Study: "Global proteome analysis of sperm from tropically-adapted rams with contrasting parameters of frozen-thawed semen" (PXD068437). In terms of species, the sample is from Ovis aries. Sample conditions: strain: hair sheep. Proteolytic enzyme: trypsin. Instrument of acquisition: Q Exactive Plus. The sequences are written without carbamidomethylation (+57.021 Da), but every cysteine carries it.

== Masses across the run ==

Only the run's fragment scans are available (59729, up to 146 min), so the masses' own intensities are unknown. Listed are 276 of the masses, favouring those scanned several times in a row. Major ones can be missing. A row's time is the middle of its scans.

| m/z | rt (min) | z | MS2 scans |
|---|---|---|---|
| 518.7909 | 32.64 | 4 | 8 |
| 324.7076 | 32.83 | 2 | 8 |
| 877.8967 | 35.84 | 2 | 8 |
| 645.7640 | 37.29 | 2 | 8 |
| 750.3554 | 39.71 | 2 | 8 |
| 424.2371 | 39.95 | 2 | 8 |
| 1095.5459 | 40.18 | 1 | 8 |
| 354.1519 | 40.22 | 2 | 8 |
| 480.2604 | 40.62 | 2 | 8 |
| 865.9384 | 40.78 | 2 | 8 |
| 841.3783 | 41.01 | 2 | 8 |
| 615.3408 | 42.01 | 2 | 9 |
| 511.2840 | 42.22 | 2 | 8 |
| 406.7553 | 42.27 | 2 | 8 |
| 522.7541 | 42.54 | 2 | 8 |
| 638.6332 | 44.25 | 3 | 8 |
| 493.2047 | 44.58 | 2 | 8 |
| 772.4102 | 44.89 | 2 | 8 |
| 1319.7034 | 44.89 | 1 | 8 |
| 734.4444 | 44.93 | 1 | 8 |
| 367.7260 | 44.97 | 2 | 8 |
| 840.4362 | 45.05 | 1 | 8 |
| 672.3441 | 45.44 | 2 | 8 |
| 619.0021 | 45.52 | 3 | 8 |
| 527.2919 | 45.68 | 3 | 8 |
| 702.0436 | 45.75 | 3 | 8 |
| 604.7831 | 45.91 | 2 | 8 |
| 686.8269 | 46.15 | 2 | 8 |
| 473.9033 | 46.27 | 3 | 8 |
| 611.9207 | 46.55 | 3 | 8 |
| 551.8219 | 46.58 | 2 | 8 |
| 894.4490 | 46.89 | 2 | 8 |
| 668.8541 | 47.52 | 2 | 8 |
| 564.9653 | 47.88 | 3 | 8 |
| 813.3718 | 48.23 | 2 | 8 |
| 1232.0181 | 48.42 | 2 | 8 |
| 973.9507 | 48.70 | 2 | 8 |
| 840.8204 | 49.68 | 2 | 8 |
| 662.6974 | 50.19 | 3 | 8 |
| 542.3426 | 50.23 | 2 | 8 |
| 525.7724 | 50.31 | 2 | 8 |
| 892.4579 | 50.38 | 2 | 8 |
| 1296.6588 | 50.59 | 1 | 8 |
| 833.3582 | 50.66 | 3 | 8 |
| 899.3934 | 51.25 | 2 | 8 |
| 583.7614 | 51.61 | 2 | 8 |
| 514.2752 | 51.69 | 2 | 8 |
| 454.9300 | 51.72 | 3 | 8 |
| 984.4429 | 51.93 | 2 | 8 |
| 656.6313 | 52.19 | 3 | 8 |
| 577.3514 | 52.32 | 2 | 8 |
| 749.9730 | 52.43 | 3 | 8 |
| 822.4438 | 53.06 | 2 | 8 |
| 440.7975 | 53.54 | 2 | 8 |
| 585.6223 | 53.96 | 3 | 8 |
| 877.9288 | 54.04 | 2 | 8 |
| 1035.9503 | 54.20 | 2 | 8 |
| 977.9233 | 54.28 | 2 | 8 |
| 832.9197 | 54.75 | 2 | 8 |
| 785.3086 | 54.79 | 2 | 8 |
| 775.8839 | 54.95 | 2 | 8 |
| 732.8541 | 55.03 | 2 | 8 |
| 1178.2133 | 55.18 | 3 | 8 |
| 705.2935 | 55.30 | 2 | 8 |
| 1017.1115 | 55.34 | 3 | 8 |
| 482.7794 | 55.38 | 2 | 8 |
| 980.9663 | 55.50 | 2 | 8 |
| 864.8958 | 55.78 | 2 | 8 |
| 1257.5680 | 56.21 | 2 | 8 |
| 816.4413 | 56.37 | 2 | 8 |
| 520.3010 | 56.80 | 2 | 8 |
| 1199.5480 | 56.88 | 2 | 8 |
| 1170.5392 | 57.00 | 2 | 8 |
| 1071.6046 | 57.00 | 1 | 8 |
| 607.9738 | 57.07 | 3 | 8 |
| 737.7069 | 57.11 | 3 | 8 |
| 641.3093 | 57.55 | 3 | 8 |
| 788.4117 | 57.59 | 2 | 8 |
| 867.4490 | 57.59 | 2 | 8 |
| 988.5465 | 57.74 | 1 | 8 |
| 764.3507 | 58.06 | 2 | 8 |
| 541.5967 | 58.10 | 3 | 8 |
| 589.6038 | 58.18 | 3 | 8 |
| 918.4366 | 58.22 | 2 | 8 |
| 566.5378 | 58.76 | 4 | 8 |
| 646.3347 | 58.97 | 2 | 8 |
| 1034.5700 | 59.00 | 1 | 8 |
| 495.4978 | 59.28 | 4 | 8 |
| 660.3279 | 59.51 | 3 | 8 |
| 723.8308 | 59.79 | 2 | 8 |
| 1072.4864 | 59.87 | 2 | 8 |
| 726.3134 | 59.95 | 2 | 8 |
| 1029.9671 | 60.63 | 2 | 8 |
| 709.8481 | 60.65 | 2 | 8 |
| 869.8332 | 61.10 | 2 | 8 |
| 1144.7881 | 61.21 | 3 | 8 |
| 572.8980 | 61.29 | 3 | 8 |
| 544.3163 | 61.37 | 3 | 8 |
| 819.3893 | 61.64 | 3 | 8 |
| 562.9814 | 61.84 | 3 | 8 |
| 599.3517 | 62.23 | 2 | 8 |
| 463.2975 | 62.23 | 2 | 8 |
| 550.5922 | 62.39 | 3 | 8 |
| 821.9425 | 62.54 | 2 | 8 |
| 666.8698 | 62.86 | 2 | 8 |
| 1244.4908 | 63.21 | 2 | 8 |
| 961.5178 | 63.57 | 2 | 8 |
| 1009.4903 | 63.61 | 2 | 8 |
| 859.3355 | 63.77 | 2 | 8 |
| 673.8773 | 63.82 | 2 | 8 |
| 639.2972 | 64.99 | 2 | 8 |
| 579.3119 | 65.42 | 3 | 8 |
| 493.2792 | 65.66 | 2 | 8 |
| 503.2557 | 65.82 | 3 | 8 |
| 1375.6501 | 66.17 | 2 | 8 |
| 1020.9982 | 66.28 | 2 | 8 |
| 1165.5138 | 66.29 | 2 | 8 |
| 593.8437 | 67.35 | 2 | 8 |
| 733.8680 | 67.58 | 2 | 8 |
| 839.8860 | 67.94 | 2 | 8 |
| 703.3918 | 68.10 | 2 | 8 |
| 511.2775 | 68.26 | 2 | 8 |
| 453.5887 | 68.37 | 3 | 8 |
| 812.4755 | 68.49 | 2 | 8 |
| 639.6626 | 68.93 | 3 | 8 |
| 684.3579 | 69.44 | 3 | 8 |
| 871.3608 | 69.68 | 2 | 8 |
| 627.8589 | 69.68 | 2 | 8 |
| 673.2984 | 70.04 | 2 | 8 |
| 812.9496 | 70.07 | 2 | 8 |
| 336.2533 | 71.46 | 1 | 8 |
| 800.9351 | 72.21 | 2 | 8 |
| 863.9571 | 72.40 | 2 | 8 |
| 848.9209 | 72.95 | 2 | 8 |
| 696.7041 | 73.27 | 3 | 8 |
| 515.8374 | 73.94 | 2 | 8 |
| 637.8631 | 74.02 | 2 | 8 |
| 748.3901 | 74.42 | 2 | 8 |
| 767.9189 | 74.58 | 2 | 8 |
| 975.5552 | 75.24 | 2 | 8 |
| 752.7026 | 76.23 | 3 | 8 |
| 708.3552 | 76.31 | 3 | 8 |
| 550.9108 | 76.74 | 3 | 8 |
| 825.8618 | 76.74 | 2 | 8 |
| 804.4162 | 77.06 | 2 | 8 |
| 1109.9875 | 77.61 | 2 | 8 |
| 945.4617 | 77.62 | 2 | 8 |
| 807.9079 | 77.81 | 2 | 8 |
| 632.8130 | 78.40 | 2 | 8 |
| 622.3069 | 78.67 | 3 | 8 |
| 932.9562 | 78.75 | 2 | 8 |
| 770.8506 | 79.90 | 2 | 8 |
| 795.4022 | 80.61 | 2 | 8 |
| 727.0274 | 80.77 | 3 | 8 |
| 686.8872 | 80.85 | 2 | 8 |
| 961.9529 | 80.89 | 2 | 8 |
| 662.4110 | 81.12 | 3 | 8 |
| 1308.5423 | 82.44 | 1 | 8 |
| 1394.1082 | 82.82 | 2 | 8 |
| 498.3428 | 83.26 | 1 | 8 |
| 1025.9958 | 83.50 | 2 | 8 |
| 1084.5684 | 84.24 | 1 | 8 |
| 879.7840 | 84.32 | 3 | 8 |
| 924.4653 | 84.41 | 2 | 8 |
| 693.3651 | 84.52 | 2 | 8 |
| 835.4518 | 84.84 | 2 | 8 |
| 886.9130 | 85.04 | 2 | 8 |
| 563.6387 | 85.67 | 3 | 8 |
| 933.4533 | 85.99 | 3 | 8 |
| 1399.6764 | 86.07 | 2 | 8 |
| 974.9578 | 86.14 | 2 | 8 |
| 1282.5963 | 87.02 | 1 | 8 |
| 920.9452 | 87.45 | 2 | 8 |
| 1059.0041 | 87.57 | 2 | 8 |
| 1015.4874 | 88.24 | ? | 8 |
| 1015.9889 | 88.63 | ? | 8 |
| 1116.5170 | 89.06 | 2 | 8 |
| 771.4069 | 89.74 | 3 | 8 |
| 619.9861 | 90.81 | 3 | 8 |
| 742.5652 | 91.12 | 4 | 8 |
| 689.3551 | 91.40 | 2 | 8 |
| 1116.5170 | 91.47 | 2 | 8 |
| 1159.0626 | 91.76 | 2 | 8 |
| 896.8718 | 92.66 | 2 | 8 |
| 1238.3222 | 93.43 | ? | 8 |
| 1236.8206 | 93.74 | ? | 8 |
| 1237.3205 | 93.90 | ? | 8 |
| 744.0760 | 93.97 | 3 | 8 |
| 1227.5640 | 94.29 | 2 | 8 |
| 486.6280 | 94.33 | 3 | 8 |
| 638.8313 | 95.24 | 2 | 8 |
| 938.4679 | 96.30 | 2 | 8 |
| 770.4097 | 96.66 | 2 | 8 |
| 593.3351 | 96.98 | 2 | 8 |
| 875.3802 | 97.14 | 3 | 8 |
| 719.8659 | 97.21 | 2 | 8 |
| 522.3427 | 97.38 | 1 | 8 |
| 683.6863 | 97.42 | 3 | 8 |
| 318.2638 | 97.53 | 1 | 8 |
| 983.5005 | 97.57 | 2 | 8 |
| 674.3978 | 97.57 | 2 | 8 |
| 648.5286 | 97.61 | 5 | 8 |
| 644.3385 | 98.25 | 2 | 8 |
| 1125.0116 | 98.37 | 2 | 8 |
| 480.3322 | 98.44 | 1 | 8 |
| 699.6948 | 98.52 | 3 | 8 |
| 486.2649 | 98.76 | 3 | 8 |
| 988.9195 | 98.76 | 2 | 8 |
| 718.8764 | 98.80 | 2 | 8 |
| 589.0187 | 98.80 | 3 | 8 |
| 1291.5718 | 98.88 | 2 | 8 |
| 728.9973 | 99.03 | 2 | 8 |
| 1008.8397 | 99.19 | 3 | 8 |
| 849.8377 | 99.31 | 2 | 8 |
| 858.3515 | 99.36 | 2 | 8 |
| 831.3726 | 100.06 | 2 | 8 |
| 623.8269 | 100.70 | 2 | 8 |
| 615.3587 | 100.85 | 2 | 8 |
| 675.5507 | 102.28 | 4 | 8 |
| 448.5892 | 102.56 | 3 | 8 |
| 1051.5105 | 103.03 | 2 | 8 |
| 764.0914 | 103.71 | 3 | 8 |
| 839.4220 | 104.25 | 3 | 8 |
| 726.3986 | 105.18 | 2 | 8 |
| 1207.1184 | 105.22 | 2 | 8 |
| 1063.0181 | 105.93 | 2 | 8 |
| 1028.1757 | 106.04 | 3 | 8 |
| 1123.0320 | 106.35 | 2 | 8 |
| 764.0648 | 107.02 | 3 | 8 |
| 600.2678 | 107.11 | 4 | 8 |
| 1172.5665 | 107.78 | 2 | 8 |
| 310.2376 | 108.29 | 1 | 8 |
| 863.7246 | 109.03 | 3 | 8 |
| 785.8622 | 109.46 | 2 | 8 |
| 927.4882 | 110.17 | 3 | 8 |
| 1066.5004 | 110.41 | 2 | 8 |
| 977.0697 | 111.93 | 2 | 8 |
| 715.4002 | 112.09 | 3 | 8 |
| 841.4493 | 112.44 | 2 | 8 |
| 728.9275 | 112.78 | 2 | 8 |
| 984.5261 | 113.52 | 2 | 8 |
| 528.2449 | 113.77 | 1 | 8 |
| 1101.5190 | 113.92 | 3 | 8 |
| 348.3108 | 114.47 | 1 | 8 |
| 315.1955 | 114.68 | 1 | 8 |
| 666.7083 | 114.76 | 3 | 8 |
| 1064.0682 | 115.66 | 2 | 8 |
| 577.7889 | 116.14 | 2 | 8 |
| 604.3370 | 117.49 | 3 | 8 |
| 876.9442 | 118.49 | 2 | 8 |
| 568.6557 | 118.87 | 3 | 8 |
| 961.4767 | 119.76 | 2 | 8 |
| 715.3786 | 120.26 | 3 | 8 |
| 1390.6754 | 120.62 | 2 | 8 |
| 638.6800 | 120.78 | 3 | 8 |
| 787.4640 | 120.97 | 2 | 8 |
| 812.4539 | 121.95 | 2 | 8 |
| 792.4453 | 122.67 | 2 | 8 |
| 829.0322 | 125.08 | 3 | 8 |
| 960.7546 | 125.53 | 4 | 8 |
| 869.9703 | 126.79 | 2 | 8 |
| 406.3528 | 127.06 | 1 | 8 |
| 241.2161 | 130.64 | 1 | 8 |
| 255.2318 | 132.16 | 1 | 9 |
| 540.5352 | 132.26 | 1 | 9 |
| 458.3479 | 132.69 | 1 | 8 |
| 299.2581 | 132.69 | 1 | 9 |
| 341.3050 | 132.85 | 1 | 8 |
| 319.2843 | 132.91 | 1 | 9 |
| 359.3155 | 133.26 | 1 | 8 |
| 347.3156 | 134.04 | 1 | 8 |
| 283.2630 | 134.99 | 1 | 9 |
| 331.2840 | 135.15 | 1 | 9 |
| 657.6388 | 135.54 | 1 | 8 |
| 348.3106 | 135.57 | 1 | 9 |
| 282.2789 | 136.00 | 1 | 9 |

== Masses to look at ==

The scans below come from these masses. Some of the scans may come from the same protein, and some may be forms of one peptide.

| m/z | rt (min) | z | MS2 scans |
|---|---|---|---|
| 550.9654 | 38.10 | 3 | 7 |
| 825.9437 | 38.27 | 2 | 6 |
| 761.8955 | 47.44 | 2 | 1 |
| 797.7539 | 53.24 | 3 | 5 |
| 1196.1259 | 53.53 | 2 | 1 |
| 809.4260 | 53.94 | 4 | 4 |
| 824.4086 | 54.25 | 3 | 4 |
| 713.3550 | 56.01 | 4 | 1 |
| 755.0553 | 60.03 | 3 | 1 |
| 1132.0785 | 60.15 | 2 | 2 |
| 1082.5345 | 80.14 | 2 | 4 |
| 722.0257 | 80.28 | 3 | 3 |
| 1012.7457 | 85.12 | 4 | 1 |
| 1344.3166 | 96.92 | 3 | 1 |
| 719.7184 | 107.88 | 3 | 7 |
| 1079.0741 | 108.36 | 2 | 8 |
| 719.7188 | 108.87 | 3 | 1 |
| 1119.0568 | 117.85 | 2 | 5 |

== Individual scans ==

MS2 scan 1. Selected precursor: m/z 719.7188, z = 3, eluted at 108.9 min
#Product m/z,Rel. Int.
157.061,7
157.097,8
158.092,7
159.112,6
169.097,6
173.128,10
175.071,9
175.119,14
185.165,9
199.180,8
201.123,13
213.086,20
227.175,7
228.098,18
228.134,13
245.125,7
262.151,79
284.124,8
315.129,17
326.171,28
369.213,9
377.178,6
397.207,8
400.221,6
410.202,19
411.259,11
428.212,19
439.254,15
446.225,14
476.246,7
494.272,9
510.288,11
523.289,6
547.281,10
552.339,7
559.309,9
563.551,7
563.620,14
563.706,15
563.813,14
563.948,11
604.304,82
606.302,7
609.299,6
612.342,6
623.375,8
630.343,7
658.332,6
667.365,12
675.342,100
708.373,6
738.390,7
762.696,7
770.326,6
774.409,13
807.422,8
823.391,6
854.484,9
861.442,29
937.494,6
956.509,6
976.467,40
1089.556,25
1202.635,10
Candidates:
#1 SSASLIAPDLLLDSVAGAVDSR, confident
Fragment assignments: b2-H2O = 157.061, y1-NH3 = 158.092, internal AP = 169.097, internal SL-CO = 173.128, b2 = 175.071, y1 = 175.119, internal LI-CO = 199.180, internal SL = 201.123, internal PD = 213.086, internal LI = 227.175, b3-H2O = 228.098, internal VAG = 228.134, y2-NH3 = 245.125, y2 = 262.151, internal APD = 284.124, b4-H2O = 315.129, internal PDL = 326.171, y3 = 377.178, internal IAPD = 397.207, b5-H2O = 428.212, internal PDLL = 439.254, b5 = 446.225, y4 = 476.246, y5 = 547.281, internal PDLLL = 552.339, b6 = 559.309, y6 = 604.304, b7 = 630.343, internal PDLLLD = 667.365, y7 = 675.342, y8 = 774.409, y9 = 861.442, b10-H2O = 937.494, y10 = 976.467, y11 = 1089.556, y12 = 1202.635

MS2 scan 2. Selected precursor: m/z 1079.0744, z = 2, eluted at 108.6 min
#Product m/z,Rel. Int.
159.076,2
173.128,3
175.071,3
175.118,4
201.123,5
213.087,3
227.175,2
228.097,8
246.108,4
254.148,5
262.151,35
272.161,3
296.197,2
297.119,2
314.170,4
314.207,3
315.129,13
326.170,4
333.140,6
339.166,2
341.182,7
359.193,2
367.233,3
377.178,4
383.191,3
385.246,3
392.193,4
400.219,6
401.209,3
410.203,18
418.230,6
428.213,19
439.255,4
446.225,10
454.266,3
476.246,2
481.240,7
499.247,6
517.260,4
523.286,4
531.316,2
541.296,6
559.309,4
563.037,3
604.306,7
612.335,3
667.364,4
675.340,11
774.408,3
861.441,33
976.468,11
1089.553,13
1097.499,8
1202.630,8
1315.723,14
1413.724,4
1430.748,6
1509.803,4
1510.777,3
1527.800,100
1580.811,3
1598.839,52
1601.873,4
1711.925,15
Same neutral mass as scan 1, at another charge and at about the same time. Recurring here: scan 1's y4, y6, y7, y8, y9, y10, y11 and y12.
Candidates:
#1 SSASLIAPDLLLDSVAGAVDSR, confident
Fragment assignments: internal SA = 159.076, internal SL-CO = 173.128, b2 = 175.071, y1 = 175.118, internal SL = 201.123, internal PD = 213.087, internal LI = 227.175, b3-H2O = 228.097, b3 = 246.108, internal ASL-H2O = 254.148, y2 = 262.151, internal ASL = 272.161, internal SLI-H2O = 296.197, internal SLI = 314.207, b4-H2O = 315.129, internal PDL = 326.170, b4 = 333.140, internal SASL = 359.193, y3 = 377.178, internal ASLI = 385.246, a5 = 418.230, b5-H2O = 428.213, internal PDLL = 439.255, b5 = 446.225, y4 = 476.246, a6 = 531.316, b6-H2O = 541.296, b6 = 559.309, y6 = 604.306, b7-H2O = 612.335, internal PDLLLD = 667.364, y7 = 675.340, y8 = 774.408, y9 = 861.441, y10 = 976.468, y11 = 1089.553, y12 = 1202.630, y13 = 1315.723, y14-NH3 = 1413.724, y14 = 1430.748, y15-H2O = 1509.803, y15-NH3 = 1510.777, y15 = 1527.800, y16 = 1598.839, y17 = 1711.925

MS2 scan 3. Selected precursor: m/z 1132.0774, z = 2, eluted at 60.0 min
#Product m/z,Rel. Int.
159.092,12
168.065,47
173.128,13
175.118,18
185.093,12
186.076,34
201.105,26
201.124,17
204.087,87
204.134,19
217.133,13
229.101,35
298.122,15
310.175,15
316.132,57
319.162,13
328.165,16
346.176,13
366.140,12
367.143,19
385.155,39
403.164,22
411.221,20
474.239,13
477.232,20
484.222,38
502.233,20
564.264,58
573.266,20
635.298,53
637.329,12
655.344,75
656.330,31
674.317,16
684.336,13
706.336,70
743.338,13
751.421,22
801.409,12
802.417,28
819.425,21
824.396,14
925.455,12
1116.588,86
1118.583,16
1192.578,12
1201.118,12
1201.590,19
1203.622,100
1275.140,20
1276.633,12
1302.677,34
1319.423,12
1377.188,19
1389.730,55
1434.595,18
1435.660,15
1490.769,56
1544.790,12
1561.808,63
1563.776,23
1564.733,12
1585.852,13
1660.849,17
Candidates:
#1 TVPMSSVATSVSPSLIAASGTDGK, confident
Fragment assignments: a2 = 173.128, internal SP = 185.093, internal PM-CO = 201.105, b2 = 201.124, y2 = 204.134, internal PM = 229.101, internal PMS-H2O = 298.122, internal PMS = 316.132, y3 = 319.162, internal PMSS = 403.164, y5 = 477.232, internal PMSSV = 502.233, y6 = 564.264, y7 = 635.298, b7-H2O = 684.336, y8 = 706.336, y9-H2O = 801.409, y9 = 819.425, y12 = 1116.588, y13 = 1203.622, y14 = 1302.677, y15 = 1389.730, y16 = 1490.769, y17-NH3 = 1544.790, y17 = 1561.808

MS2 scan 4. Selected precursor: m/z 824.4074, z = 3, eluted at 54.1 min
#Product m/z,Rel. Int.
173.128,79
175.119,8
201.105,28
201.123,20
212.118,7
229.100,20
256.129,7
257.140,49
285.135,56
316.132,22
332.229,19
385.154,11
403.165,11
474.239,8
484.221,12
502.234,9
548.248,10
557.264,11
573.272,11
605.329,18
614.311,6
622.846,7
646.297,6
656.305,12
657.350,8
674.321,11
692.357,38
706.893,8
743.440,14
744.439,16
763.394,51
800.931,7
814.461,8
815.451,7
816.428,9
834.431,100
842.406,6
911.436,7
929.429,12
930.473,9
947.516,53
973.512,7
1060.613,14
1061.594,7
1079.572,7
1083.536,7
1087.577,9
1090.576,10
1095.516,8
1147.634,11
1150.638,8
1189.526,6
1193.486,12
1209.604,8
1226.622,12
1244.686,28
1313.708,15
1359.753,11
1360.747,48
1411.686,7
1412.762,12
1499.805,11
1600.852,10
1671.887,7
Candidates:
#1 TVPMSSVATSVS[Phospho]PSLIAASGTDGKK, confident
Fragment assignments: a2 = 173.128, internal PM-CO = 201.105, b2 = 201.123, internal PM = 229.100, internal PMS = 316.132, y3 = 332.229, internal PMSS = 403.165, internal PMSSV = 502.234, internal PMSSVA = 573.272, y6 = 605.329, y13^2+ = 622.846, y7 = 692.357, y15-H3PO4^2+ = 706.893, y8 = 763.394, y17-H3PO4^2+ = 800.931, y9-H2O = 816.428, y9 = 834.431, y10 = 947.516, y12 = 1147.634, y13 = 1244.686, y14-H3PO4 = 1313.708, y14 = 1411.686, y15-H3PO4 = 1412.762, y16-H3PO4 = 1499.805, y17-H3PO4 = 1600.852, y18-H3PO4 = 1671.887

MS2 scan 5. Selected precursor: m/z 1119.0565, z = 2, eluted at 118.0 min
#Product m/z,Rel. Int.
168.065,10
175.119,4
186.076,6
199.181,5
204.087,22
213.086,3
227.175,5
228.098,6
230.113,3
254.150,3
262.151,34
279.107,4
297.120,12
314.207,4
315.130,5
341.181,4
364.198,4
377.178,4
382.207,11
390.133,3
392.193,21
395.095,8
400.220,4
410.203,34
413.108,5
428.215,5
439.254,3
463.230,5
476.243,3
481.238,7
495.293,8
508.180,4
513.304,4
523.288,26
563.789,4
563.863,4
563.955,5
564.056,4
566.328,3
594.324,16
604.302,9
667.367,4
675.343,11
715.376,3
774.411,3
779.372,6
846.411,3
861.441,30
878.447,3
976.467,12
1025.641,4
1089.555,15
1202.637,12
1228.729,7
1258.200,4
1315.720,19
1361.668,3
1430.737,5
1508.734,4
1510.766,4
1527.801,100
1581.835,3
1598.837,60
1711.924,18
Relative to scan 1, this peptide measures about 79.96 Da heavier. Shared peaks include that scan's y4, y6, y7, y8, y9, y10, y11 and y12.
Candidates:
#1 S[Phospho]SASLIAPDLLLDSVAGAVDSR, possible
#2 SS[Phospho]ASLIAPDLLLDSVAGAVDSR, possible
#3 SSAS[Phospho]LIAPDLLLDSVAGAVDSR, unlikely
The fragments leave the site open.
Fragment assignments, assuming the first: y1 = 175.119, internal LI-CO = 199.181, internal PD = 213.086, internal LI = 227.175, b3-H3PO4 = 228.098, y2 = 262.151, internal SLI = 314.207, b4-H3PO4 = 315.130, y3 = 377.178, b4-H2O = 395.095, b4 = 413.108, b5-H3PO4 = 428.215, internal PDLL = 439.254, y4 = 476.243, b5-H2O = 508.180, y6 = 604.302, internal PDLLLD = 667.367, y7 = 675.343, y8 = 774.411, y9 = 861.441, y10 = 976.467, y11 = 1089.555, y12 = 1202.637, y13 = 1315.720, y14 = 1430.737, y15-NH3 = 1510.766, y15 = 1527.801, y16 = 1598.837, y17 = 1711.924

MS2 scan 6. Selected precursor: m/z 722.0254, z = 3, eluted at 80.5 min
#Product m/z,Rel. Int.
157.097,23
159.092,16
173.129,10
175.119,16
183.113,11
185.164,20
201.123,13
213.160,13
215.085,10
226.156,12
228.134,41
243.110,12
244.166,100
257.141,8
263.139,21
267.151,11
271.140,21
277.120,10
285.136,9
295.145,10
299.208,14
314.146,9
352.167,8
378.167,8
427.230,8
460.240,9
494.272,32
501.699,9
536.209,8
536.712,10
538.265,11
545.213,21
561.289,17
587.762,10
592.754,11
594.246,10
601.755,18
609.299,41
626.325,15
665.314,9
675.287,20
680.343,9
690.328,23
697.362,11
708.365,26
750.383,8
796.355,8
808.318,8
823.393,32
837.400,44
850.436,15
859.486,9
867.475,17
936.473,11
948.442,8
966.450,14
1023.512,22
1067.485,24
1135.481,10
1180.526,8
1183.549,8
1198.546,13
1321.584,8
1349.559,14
Candidates:
#1 AAQLNQALGVMTEFETTDPK, confident
Fragment assignments: y2-H2O = 226.156, y2 = 244.166, b3 = 271.140, internal NQA = 314.146, internal TEF = 378.167, internal AQLN = 427.230, y4 = 460.240, y5 = 561.289, b6-NH3 = 609.299, b6 = 626.325, b7-NH3 = 680.343, y6 = 690.328, b7 = 697.362, y7 = 837.400, b9-NH3 = 850.436, b9 = 867.475, y8-H2O = 948.442, y8 = 966.450, y9 = 1067.485, y10-H2O = 1180.526, y10 = 1198.546

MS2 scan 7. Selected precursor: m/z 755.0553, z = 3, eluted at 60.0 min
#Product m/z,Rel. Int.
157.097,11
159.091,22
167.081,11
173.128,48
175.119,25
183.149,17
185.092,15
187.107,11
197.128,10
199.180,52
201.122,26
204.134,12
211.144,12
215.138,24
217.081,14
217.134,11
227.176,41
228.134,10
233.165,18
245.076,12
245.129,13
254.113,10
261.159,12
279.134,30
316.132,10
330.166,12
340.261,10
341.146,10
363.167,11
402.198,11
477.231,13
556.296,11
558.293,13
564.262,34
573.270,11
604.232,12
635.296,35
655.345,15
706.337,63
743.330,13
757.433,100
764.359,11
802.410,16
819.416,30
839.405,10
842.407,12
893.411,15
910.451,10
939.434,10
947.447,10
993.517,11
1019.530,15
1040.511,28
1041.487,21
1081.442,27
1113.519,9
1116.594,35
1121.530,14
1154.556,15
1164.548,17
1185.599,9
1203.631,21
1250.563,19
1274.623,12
Same neutral mass as scan 3, at another charge and at about the same time. Recurring here: that scan's y2, y5, y6, y7, y8, y9, y12 and y13.
Candidates:
#1 TVPMSSVATSVSPSLIAASGTDGK, probable
Fragment assignments: a2 = 173.128, y2-NH3 = 187.107, b2 = 201.122, y2 = 204.134, internal PMS = 316.132, y4-H2O = 402.198, y5 = 477.231, y6 = 564.262, internal PMSSVA = 573.270, y7 = 635.296, y8 = 706.337, y9-NH3 = 802.410, y9 = 819.416, y11 = 1019.530, y12 = 1116.594, y13-H2O = 1185.599, y13 = 1203.631

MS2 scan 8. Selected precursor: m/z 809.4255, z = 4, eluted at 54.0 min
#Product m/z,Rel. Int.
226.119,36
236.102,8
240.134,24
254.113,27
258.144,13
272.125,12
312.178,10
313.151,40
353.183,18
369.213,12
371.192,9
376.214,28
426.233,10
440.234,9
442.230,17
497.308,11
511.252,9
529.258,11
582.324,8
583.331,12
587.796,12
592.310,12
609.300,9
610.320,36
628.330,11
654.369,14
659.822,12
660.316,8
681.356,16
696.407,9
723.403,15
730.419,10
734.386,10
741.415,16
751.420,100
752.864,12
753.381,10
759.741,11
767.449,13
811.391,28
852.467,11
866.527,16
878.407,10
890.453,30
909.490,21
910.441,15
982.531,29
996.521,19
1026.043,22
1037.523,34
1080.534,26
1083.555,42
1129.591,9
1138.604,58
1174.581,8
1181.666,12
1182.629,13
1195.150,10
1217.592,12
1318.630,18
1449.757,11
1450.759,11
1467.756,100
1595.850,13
Candidates:
#1 SMPSSVASVLPQSPSLAKPSTVSSGTPTLQHR, probable
Fragment assignments: internal PQ = 226.119, internal SVA-H2O = 240.134, internal PSS-H2O = 254.113, internal SVA = 258.144, internal PSS = 272.125, y2 = 312.178, internal PQS = 313.151, internal PSLA = 369.213, internal PSSV = 371.192, y6^2+ = 376.214, internal LPQS = 426.233, y3 = 440.234, internal PSSVA = 442.230, internal PSLAK = 497.308, internal PSSVAS = 529.258, internal PQSPSL = 610.320, y5 = 654.369, y14^2+ = 734.386, y6 = 751.420, y7 = 852.467, y8 = 909.490, y19^2+ = 982.531, y9 = 996.521, y20^2+ = 1026.043, y10 = 1083.555, y22-H2O^2+ = 1129.591, y22^2+ = 1138.604, y11 = 1182.629, y23^2+ = 1195.150, y14-H2O = 1449.757, y14-H2O iso1 = 1450.759, y14 = 1467.756, y15 = 1595.850

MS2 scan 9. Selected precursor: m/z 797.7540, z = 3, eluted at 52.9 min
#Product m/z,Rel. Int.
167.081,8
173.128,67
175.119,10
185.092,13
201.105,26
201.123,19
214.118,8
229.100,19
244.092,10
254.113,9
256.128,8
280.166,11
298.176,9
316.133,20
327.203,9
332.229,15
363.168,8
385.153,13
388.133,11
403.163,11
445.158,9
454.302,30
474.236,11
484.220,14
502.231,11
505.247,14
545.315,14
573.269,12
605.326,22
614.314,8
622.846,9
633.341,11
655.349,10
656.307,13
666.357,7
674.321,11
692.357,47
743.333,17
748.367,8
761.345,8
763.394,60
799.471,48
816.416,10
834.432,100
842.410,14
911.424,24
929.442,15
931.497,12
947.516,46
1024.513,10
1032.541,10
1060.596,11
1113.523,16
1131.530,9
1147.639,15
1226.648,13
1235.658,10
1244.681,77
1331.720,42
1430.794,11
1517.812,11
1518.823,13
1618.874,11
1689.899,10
Against scan 4, this peptide measures about 79.96 Da lighter. The peaks in common include scan 4's y6, y7, y8, y9, y10, y12, y13 and y13^2+. Shifted by that mass: that scan's y14 to 1331.720.
Candidates:
#1 TVPMSSVATSVSPSLIAASGTDGKK, confident
Fragment assignments: internal SP-H2O = 167.081, a2 = 173.128, internal SP = 185.092, internal PM-CO = 201.105, b2 = 201.123, internal PM = 229.100, b3-H2O = 280.166, b3 = 298.176, internal PMS = 316.133, y3 = 332.229, internal PMSS = 403.163, internal PMSSV = 502.231, internal PMSSVA = 573.269, y6 = 605.326, y13^2+ = 622.846, y14^2+ = 666.357, y7 = 692.357, y8 = 763.394, y9-H2O = 816.416, y9 = 834.432, y10 = 947.516, y11 = 1060.596, y12 = 1147.639, y13 = 1244.681, y14 = 1331.720, y15 = 1430.794, y16 = 1517.812, y16 iso1 = 1518.823, y17 = 1618.874, y18 = 1689.899

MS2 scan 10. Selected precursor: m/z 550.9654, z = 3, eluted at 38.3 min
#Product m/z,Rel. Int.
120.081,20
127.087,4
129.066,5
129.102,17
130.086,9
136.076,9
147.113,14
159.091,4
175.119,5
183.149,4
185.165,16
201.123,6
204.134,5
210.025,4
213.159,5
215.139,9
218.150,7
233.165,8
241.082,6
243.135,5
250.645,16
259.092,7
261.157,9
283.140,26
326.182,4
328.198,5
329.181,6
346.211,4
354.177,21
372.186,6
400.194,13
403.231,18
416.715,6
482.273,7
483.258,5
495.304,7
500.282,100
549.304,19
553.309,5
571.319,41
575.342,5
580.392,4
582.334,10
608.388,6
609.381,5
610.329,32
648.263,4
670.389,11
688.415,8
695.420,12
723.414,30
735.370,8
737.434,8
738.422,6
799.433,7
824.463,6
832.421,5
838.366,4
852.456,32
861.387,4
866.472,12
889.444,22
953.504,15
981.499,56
Candidates:
#1 DQRPLLEEVAPGQAK, confident
Fragment assignments: y1-H2O = 129.102, y1-NH3 = 130.086, y1 = 147.113, y2-NH3 = 201.123, internal LE-CO = 215.139, y2 = 218.150, internal EE-H2O = 241.082, internal LE = 243.135, y5^2+ = 250.645, internal EE = 259.092, internal PGQ = 283.140, y3-H2O = 328.198, y3-NH3 = 329.181, y3 = 346.211, internal APGQ = 354.177, b3 = 400.194, y4 = 403.231, y5-NH3 = 483.258, internal QRPL = 495.304, y5 = 500.282, y6 = 571.319, a5 = 582.334, b5 = 610.329, y7 = 670.389, a6 = 695.420, b6 = 723.414, y8 = 799.433, a7 = 824.463, b7 = 852.456, a8 = 953.504, b8 = 981.499

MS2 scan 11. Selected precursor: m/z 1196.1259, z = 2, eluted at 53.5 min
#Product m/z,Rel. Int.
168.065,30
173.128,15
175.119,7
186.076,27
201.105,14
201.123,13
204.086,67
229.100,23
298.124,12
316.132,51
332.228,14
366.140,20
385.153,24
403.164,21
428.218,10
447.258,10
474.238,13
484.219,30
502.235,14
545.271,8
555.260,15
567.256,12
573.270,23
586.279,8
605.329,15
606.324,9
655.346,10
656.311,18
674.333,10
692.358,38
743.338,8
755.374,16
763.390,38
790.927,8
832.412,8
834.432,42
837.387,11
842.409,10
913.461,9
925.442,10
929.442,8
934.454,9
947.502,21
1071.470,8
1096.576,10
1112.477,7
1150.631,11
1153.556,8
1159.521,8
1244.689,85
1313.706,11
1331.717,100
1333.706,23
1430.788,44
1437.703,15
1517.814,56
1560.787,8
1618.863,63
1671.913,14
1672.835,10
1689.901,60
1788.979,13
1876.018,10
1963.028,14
Same neutral mass as scan 9, in a different charge state. The peaks in common include scan 9's y9, y10, y13, y14, y15, y16, y17 and y18.
Candidates:
#1 TVPMSSVATSVSPSLIAASGTDGKK, confident
Fragment assignments: a2 = 173.128, internal PM-CO = 201.105, b2 = 201.123, internal PM = 229.100, internal PMS-H2O = 298.124, internal PMS = 316.132, y3 = 332.228, internal PMSS = 403.164, y4 = 447.258, internal PMSSV = 502.235, internal PMSSVA = 573.270, y6 = 605.329, y7 = 692.358, b8-H2O = 755.374, y8 = 763.390, y9 = 834.432, y10 = 947.502, y13 = 1244.689, y14-H2O = 1313.706, y14 = 1331.717, y15 = 1430.788, y16 = 1517.814, y17 = 1618.863, y18-H2O = 1671.913, y18 = 1689.901, y19 = 1788.979, y20 = 1876.018, y21 = 1963.028

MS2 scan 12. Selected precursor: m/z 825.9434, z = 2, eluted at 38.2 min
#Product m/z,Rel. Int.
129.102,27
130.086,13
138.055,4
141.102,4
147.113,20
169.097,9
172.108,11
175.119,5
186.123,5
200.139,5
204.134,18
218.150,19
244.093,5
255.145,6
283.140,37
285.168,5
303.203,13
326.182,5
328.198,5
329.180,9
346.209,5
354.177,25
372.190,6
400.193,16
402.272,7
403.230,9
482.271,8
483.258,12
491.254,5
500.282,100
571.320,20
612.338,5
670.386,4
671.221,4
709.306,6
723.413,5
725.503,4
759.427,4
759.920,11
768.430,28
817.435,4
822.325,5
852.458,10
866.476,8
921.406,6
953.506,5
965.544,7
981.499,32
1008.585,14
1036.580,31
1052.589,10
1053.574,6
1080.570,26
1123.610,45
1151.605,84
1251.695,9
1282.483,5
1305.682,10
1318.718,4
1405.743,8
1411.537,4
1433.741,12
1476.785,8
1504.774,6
Same neutral mass as scan 10, at another charge and at about the same time. Shared peaks include that scan's b8, y1, y2, y3, y4, y5, y6 and y7.
Candidates:
#1 DQRPLLEEVAPGQAK, confident
Fragment assignments: y1-H2O = 129.102, y1-NH3 = 130.086, internal AP-CO = 141.102, y1 = 147.113, internal AP = 169.097, y2-H2O = 200.139, y2 = 218.150, b2 = 244.093, internal PGQ = 283.140, internal QR = 285.168, y3-H2O = 328.198, y3-NH3 = 329.180, y3 = 346.209, internal APGQ = 354.177, b3 = 400.193, y4 = 403.230, y5-NH3 = 483.258, b8^2+ = 491.254, y5 = 500.282, y6 = 571.320, y7 = 670.386, b6 = 723.413, y14-H2O^2+ = 759.427, y14-NH3^2+ = 759.920, y14^2+ = 768.430, precursor-NH3^2+ = 817.435, b7 = 852.458, a8 = 953.506, b8 = 981.499, b9 = 1080.570, a10 = 1123.610, b10 = 1151.605, y12 = 1251.695, b12 = 1305.682, a13 = 1405.743, b13 = 1433.741, a14 = 1476.785, b14 = 1504.774

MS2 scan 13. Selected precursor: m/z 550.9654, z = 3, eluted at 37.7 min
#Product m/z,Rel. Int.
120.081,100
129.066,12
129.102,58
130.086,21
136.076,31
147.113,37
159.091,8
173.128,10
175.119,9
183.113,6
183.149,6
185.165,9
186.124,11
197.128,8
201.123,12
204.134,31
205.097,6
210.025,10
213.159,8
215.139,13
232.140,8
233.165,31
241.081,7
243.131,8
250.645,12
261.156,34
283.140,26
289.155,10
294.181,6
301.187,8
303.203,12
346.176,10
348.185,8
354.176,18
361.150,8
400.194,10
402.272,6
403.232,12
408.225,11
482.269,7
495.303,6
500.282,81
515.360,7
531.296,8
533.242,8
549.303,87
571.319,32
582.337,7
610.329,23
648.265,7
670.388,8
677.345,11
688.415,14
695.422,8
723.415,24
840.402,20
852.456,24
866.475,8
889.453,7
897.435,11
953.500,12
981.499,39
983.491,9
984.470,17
The same precursor as scan 10. Shared peaks include that scan's b7, b8, y1, y4, y5, y5^2+, y6 and y7.
Candidates:
#1 DQRPLLEEVAPGQAK, confident
Fragment assignments: y1-H2O = 129.102, y1-NH3 = 130.086, y1 = 147.113, y2-NH3 = 201.123, y5^2+ = 250.645, internal PGQ = 283.140, internal APGQ = 354.176, b3 = 400.194, y4 = 403.232, internal QRPL = 495.303, y5 = 500.282, y6 = 571.319, a5 = 582.337, b5 = 610.329, y7 = 670.388, a6 = 695.422, b6 = 723.415, b7 = 852.456, a8 = 953.500, b8 = 981.499

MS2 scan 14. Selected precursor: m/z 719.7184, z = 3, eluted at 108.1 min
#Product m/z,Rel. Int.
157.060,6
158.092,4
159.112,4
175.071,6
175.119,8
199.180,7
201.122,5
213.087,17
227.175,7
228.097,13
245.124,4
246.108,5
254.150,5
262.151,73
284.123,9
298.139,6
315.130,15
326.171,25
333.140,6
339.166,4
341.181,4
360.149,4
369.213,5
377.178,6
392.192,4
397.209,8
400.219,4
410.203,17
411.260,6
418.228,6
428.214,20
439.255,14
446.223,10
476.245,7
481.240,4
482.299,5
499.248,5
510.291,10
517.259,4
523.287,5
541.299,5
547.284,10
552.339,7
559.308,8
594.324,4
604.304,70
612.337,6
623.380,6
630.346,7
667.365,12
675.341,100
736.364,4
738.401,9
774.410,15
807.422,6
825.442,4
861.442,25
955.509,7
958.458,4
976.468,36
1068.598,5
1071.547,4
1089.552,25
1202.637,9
The same neutral mass as scan 2, at another charge. Recurring here: that scan's y4, y6, y7, y8, y9, y10, y11 and y12.
Candidates:
#1 SSASLIAPDLLLDSVAGAVDSR, confident
Fragment assignments: b2-H2O = 157.060, y1-NH3 = 158.092, b2 = 175.071, y1 = 175.119, internal LI-CO = 199.180, internal SL = 201.122, internal PD = 213.087, internal LI = 227.175, b3-H2O = 228.097, y2-NH3 = 245.124, b3 = 246.108, y2 = 262.151, internal APD = 284.123, b4-H2O = 315.130, internal PDL = 326.171, b4 = 333.140, y3-NH3 = 360.149, y3 = 377.178, internal IAPD = 397.209, a5 = 418.228, b5-H2O = 428.214, internal PDLL = 439.255, b5 = 446.223, y4 = 476.245, b6-H2O = 541.299, y5 = 547.284, internal PDLLL = 552.339, b6 = 559.308, y6 = 604.304, b7-H2O = 612.337, b7 = 630.346, internal PDLLLD = 667.365, y7 = 675.341, y8 = 774.410, y9 = 861.442, b10 = 955.509, y10-H2O = 958.458, y10 = 976.468, b11 = 1068.598, y11-H2O = 1071.547, y11 = 1089.552, y12 = 1202.637

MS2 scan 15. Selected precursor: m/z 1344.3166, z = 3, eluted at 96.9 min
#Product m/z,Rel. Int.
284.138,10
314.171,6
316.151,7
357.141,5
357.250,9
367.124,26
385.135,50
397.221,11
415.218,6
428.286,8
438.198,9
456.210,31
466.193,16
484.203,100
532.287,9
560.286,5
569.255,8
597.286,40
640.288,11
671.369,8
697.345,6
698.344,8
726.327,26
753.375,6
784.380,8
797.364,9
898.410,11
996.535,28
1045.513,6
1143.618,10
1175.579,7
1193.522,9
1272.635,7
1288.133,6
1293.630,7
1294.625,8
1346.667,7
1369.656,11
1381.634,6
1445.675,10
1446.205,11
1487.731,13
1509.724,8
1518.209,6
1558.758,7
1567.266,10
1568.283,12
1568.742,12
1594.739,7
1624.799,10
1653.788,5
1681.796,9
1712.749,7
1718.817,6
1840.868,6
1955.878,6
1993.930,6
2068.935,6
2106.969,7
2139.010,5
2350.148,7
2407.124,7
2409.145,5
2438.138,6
Candidates:
#1 [Gln->pyro-Glu]-QGSEVLEATPWIYHSPLAIDTDHSQEFPVENEALPK, confident
Fragment assignments: internal PW = 284.138, internal LEA = 314.171, internal SEV = 316.151, a4 = 357.141, y3 = 357.250, b4-H2O = 367.124, b4 = 385.135, internal PWI = 397.221, internal LEAT = 415.218, y4 = 428.286, a5 = 456.210, b5-H2O = 466.193, b5 = 484.203, internal PWIY = 560.286, internal PVENE = 569.255, b6 = 597.286, internal PVENEA = 640.288, y6 = 671.369, internal PWIYH = 697.345, b7 = 726.327, internal PWIYHS = 784.380, b8 = 797.364, b9 = 898.410, y9 = 996.535, y10 = 1143.618, y21^2+ = 1175.579, y11 = 1272.635, b12 = 1294.625, y13 = 1487.731, y26-H2O^2+ = 1509.724, b27^2+ = 1518.209, y27-NH3^2+ = 1558.758, y27^2+ = 1567.266, b14 = 1594.739, y14 = 1624.799, a15 = 1653.788, b15 = 1681.796, y16 = 1840.868, y17 = 1955.878, y21 = 2350.148, b22 = 2407.124

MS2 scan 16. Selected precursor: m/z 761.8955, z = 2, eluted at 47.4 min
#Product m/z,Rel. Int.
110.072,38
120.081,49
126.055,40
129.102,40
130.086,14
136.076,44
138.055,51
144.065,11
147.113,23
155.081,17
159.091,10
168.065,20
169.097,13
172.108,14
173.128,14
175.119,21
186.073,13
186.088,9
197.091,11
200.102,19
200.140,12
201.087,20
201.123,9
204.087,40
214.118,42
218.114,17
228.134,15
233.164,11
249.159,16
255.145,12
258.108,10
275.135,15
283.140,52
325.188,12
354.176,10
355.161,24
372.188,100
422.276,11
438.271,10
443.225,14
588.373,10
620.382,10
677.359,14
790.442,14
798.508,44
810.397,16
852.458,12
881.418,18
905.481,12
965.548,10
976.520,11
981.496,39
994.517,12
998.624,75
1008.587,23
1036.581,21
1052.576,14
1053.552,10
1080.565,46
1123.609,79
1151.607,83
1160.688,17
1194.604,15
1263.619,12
Relative to scan 12, this peptide measures about 128.10 Da lighter. The peaks in common include that scan's b7, b8, b9 and b10. Shifted by that mass: that scan's y3 to 218.114 (y2 here), y4 to 275.135 (y3 here), y5 to 372.188 (y4 here), y6 to 443.225 (y5 here), y12 to 1123.609 (y11 here).
Candidates:
#1 DQRPLLEEVAPGQA, confident
Fragment assignments: y2-H2O = 200.102, y2-NH3 = 201.087, y2 = 218.114, y3-NH3 = 258.108, y3 = 275.135, internal PGQ = 283.140, internal VAPG = 325.188, y4-H2O = 354.176, y4-NH3 = 355.161, y4 = 372.188, y5 = 443.225, b7 = 852.458, b8 = 981.496, a9 = 1052.576, b9 = 1080.565, y11 = 1123.609, b10 = 1151.607

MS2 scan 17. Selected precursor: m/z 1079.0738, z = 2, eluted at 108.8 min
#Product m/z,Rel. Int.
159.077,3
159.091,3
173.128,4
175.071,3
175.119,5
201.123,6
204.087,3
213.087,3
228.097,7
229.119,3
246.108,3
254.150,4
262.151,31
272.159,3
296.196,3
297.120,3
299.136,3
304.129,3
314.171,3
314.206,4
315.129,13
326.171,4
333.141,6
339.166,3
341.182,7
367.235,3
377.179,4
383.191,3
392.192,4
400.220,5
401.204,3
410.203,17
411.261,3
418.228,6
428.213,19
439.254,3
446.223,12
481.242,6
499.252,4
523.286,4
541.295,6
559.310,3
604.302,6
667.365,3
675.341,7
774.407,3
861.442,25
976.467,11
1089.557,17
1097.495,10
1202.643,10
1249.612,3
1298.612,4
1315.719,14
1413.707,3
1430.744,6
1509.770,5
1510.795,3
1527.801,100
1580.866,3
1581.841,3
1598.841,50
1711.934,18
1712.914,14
The same neutral mass as scan 14, at another charge. The peaks in common include that scan's y3, y6, y7, y8, y9, y10, y11 and y12.
Candidates:
#1 SSASLIAPDLLLDSVAGAVDSR, confident
Fragment assignments: internal SA = 159.077, internal SL-CO = 173.128, b2 = 175.071, y1 = 175.119, internal SL = 201.123, internal PD = 213.087, b3-H2O = 228.097, internal DL = 229.119, b3 = 246.108, internal ASL-H2O = 254.150, y2 = 262.151, internal ASL = 272.159, internal SLI-H2O = 296.196, internal SLI = 314.206, b4-H2O = 315.129, internal PDL = 326.171, b4 = 333.141, y3 = 377.179, a5 = 418.228, b5-H2O = 428.213, internal PDLL = 439.254, b5 = 446.223, b6-H2O = 541.295, b6 = 559.310, y6 = 604.302, internal PDLLLD = 667.365, y7 = 675.341, y8 = 774.407, y9 = 861.442, y10 = 976.467, y11 = 1089.557, y12 = 1202.643, y13 = 1315.719, y14-NH3 = 1413.707, y14 = 1430.744, y15-H2O = 1509.770, y15-NH3 = 1510.795, y15 = 1527.801, y16 = 1598.841, y17 = 1711.934

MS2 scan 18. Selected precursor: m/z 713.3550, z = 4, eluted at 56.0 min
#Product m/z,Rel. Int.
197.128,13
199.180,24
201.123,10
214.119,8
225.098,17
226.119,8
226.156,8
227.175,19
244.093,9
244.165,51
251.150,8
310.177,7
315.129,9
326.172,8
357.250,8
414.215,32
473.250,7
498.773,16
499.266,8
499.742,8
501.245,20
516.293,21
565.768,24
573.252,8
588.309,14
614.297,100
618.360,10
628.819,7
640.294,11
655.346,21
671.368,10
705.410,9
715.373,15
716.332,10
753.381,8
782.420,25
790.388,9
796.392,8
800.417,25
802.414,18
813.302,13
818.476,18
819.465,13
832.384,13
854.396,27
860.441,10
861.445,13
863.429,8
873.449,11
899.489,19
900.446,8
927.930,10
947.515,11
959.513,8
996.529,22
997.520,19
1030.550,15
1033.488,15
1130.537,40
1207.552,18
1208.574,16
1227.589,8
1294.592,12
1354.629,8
Relative to scan 15, this peptide measures about 1180.54 Da lighter. The peaks in common include that scan's y3, y6 and y9. Shifted by that mass, divided by the ion's charge: scan 15's b27^2+ to 927.930 (b16^2+ here).
Candidates:
#1 IYHSPLAIDTDHSQEFPVENEALPK, probable
Fragment assignments: y2-H2O = 226.156, y2 = 244.165, internal NEA = 315.129, internal PVE = 326.172, y3 = 357.250, b3 = 414.215, a4 = 473.250, y9^2+ = 498.773, b4 = 501.245, y16^3+ = 614.297, internal PVENEA = 640.294, y6 = 671.368, b7 = 782.420, y7 = 800.417, b15^2+ = 854.396, y8 = 899.489, b16^2+ = 927.930, y9 = 996.529, b11-H2O = 1208.574

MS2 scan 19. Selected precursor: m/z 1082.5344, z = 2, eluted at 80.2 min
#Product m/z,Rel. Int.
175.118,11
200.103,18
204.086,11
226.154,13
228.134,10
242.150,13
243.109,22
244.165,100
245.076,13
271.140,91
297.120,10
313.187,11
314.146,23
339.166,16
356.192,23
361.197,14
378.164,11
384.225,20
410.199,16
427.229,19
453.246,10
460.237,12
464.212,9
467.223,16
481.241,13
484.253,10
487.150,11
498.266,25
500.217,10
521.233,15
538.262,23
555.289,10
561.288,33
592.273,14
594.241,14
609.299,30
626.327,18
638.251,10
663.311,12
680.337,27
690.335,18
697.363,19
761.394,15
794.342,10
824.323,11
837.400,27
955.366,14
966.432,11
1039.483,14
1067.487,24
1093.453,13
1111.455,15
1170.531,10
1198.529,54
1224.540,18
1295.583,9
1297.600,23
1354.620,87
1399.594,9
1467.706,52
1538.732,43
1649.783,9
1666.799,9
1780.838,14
The same neutral mass as scan 6, in a different charge state and at about the same time. Shared peaks include that scan's y2, y4, y5, y6, y7, y8, y9 and y10.
Candidates:
#1 AAQLNQALGVMTEFETTDPK, confident
Fragment assignments: internal AQ = 200.103, y2-H2O = 226.154, internal LN = 228.134, internal QL = 242.150, internal NQ = 243.109, y2 = 244.165, b3 = 271.140, internal AQL = 313.187, internal NQA = 314.146, internal QLN = 356.192, internal TEF = 378.164, b4 = 384.225, internal AQLN = 427.229, y4 = 460.237, b5-NH3 = 481.241, internal QLNQ = 484.253, b5 = 498.266, y5 = 561.288, b6-NH3 = 609.299, b6 = 626.327, b7-NH3 = 680.337, y6 = 690.335, b7 = 697.363, y7 = 837.400, y8 = 966.432, y9 = 1067.487, y10 = 1198.529, y11 = 1297.600, y12 = 1354.620, y13 = 1467.706, y14 = 1538.732, y15-NH3 = 1649.783, y15 = 1666.799, y16 = 1780.838

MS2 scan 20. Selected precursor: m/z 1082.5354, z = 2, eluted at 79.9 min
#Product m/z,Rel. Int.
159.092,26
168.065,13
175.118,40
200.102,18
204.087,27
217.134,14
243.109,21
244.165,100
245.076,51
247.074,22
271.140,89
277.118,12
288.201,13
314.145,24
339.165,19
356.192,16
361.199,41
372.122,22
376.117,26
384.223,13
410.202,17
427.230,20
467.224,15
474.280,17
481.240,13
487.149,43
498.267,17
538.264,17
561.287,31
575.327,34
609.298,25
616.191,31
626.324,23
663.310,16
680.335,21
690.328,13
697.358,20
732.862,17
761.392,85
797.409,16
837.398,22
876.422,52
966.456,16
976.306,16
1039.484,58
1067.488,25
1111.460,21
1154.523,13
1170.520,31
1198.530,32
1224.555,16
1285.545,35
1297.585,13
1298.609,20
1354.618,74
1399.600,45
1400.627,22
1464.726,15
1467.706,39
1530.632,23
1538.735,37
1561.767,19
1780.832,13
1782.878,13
The same neutral mass as scan 6, in a different charge state. Shared peaks include that scan's b6, b7, y2, y5, y6, y7, y9 and y10.
Candidates:
#1 AAQLNQALGVMTEFETTDPK, confident
Fragment assignments: y2 = 244.165, b3 = 271.140, internal NQA = 314.145, internal QLN = 356.192, b4 = 384.223, internal AQLN = 427.230, b5-NH3 = 481.240, b5 = 498.267, y5 = 561.287, b6-NH3 = 609.298, b6 = 626.324, b7-NH3 = 680.335, y6 = 690.328, b7 = 697.358, y7 = 837.398, y9 = 1067.488, y10 = 1198.530, y11 = 1297.585, y12 = 1354.618, y13 = 1467.706, y14 = 1538.735, y16 = 1780.832

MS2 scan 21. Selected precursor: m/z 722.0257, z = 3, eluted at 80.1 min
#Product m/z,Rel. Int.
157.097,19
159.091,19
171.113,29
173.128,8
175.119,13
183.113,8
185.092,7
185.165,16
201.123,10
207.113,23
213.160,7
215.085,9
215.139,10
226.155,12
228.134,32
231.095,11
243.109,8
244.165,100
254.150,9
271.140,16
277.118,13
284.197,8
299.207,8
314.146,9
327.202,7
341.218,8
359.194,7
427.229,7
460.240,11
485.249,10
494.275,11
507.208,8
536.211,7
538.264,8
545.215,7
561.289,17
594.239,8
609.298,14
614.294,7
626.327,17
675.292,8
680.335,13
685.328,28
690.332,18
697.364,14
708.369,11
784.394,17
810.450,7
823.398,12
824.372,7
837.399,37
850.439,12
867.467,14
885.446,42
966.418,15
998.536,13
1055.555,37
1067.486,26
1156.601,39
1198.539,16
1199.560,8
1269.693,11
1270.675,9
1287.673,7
The same precursor as scan 6 and at about the same time. Shared peaks include that scan's b9, y2, y4, y5, y6, y7, y9 and y10.
Candidates:
#1 AAQLNQALGVMTEFETTDPK, confident
Fragment assignments: y2-H2O = 226.155, y2 = 244.165, b3 = 271.140, internal NQA = 314.146, internal ALGV = 341.218, y3 = 359.194, internal AQLN = 427.229, y4 = 460.240, internal TEFE = 507.208, y5 = 561.289, b6-NH3 = 609.298, b6 = 626.327, b7-NH3 = 680.335, y6 = 690.332, b7 = 697.364, b8 = 810.450, y7 = 837.399, b9-NH3 = 850.439, b9 = 867.467, y9 = 1067.486, y10 = 1198.539

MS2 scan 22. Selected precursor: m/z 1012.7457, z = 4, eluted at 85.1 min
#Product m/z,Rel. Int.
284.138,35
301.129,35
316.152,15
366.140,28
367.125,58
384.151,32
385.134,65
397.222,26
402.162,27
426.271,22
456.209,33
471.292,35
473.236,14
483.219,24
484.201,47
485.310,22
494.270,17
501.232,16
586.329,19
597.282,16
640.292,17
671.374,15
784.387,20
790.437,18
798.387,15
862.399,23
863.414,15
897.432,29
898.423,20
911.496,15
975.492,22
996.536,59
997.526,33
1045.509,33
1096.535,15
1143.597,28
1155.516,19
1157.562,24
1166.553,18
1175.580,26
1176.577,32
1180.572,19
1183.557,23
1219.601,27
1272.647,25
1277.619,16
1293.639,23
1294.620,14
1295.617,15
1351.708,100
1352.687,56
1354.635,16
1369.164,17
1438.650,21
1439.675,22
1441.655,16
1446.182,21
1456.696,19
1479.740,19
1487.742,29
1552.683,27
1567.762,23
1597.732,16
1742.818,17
Relative to scan 15, the neutral mass is about 17.03 Da heavier. Shared peaks include scan 15's y6, y9, y10, y11, y13 and y21^2+. Moved by the same mass: scan 15's b4 to 402.162, b5 to 501.232.
Candidates:
#1 QGSEVLEATPWIYHSPLAIDTDHSQEFPVENEALPK, probable
Fragment assignments: internal SEV = 316.152, b4-H2O = 384.151, b4-NH3 = 385.134, internal PWI = 397.222, b4 = 402.162, a5 = 473.236, b5-H2O = 483.219, b5-NH3 = 484.201, b5 = 501.232, b6-NH3 = 597.282, internal PVENEA = 640.292, y6 = 671.374, b9-H2O = 897.432, b16^2+ = 898.423, y9 = 996.536, y10 = 1143.597, y21^2+ = 1175.580, b11-H2O = 1180.572, y11 = 1272.647, b12-H2O = 1293.639, b12-NH3 = 1294.620, b12-NH3 iso1 = 1295.617, y24^2+ = 1369.164, b13-H2O = 1456.696, y13 = 1487.742

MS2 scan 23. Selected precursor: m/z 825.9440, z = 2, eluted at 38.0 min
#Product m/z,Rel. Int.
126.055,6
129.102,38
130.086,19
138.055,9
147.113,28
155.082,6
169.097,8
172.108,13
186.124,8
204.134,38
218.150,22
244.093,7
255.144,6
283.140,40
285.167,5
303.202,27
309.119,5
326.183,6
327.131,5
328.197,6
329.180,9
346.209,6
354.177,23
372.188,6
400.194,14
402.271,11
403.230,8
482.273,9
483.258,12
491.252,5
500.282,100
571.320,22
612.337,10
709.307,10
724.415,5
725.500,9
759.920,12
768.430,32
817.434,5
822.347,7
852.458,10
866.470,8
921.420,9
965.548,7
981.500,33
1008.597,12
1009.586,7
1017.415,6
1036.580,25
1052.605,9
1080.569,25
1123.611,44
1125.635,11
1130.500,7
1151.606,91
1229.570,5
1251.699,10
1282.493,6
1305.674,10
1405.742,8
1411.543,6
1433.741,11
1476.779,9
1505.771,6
The same neutral mass as scan 10, at another charge and at about the same time. Recurring here: scan 10's b7, b8, y1, y2, y3, y4, y5 and y6.
Candidates:
#1 DQRPLLEEVAPGQAK, confident
Fragment assignments: y1-H2O = 129.102, y1-NH3 = 130.086, y1 = 147.113, internal PG = 155.082, internal AP = 169.097, y2 = 218.150, b2 = 244.093, internal PGQ = 283.140, internal QR = 285.167, y3-H2O = 328.197, y3-NH3 = 329.180, y3 = 346.209, internal APGQ = 354.177, b3 = 400.194, y4 = 403.230, y5-NH3 = 483.258, b8^2+ = 491.252, y5 = 500.282, y6 = 571.320, y14-NH3^2+ = 759.920, y14^2+ = 768.430, precursor-NH3^2+ = 817.434, b7 = 852.458, b8 = 981.500, b9 = 1080.569, a10 = 1123.611, b10 = 1151.606, y12 = 1251.699, b12 = 1305.674, a13 = 1405.742, b13 = 1433.741

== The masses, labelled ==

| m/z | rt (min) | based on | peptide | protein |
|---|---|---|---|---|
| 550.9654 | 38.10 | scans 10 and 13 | DQRPLLEEVAPGQAK | IQCN |
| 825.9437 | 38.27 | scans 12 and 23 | DQRPLLEEVAPGQAK | IQCN |
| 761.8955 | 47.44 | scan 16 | DQRPLLEEVAPGQA | IQCN |
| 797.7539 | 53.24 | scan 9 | TVPMSSVATSVSPSLIAASGTDGKK | IQCN |
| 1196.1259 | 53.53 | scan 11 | TVPMSSVATSVSPSLIAASGTDGKK | IQCN |
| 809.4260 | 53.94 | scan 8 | SMPSSVASVLPQSPSLAKPSTVSSGTPTLQHR | IQCN |
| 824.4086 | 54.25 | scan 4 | TVPMSSVATSVS[Phospho]PSLIAASGTDGKK | IQCN |
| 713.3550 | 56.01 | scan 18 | IYHSPLAIDTDHSQEFPVENEALPK | IQCN |
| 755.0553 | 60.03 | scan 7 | TVPMSSVATSVSPSLIAASGTDGK | IQCN |
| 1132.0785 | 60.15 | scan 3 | TVPMSSVATSVSPSLIAASGTDGK | IQCN |
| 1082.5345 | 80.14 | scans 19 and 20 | AAQLNQALGVMTEFETTDPK | IQCN |
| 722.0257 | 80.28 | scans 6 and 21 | AAQLNQALGVMTEFETTDPK | IQCN |
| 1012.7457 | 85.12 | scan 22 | QGSEVLEATPWIYHSPLAIDTDHSQEFPVENEALPK | IQCN |
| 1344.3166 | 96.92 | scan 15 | [Gln->pyro-Glu]-QGSEVLEATPWIYHSPLAIDTDHSQEFPVENEALPK | IQCN |
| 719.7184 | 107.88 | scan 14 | SSASLIAPDLLLDSVAGAVDSR | IQCN |
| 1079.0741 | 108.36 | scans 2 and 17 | SSASLIAPDLLLDSVAGAVDSR | IQCN |
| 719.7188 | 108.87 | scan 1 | SSASLIAPDLLLDSVAGAVDSR | IQCN |
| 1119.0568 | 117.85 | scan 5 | S[Phospho]SASLIAPDLLLDSVAGAVDSR (site uncertain) | IQCN |

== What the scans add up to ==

- Scans 1, 2, 3, 4, 5, 6, 7, 8, 9, 10, 11, 12, 13, 14, 15, 16, 17, 18, 19, 20, 21, 22 and 23: 9 peptides of Uncharacterized protein (IQCN, A0AC11ESG5). These scans cover residues 2572-2596, 2603-2624, 2729-2748 and 2768-2850 of its 3692 residues.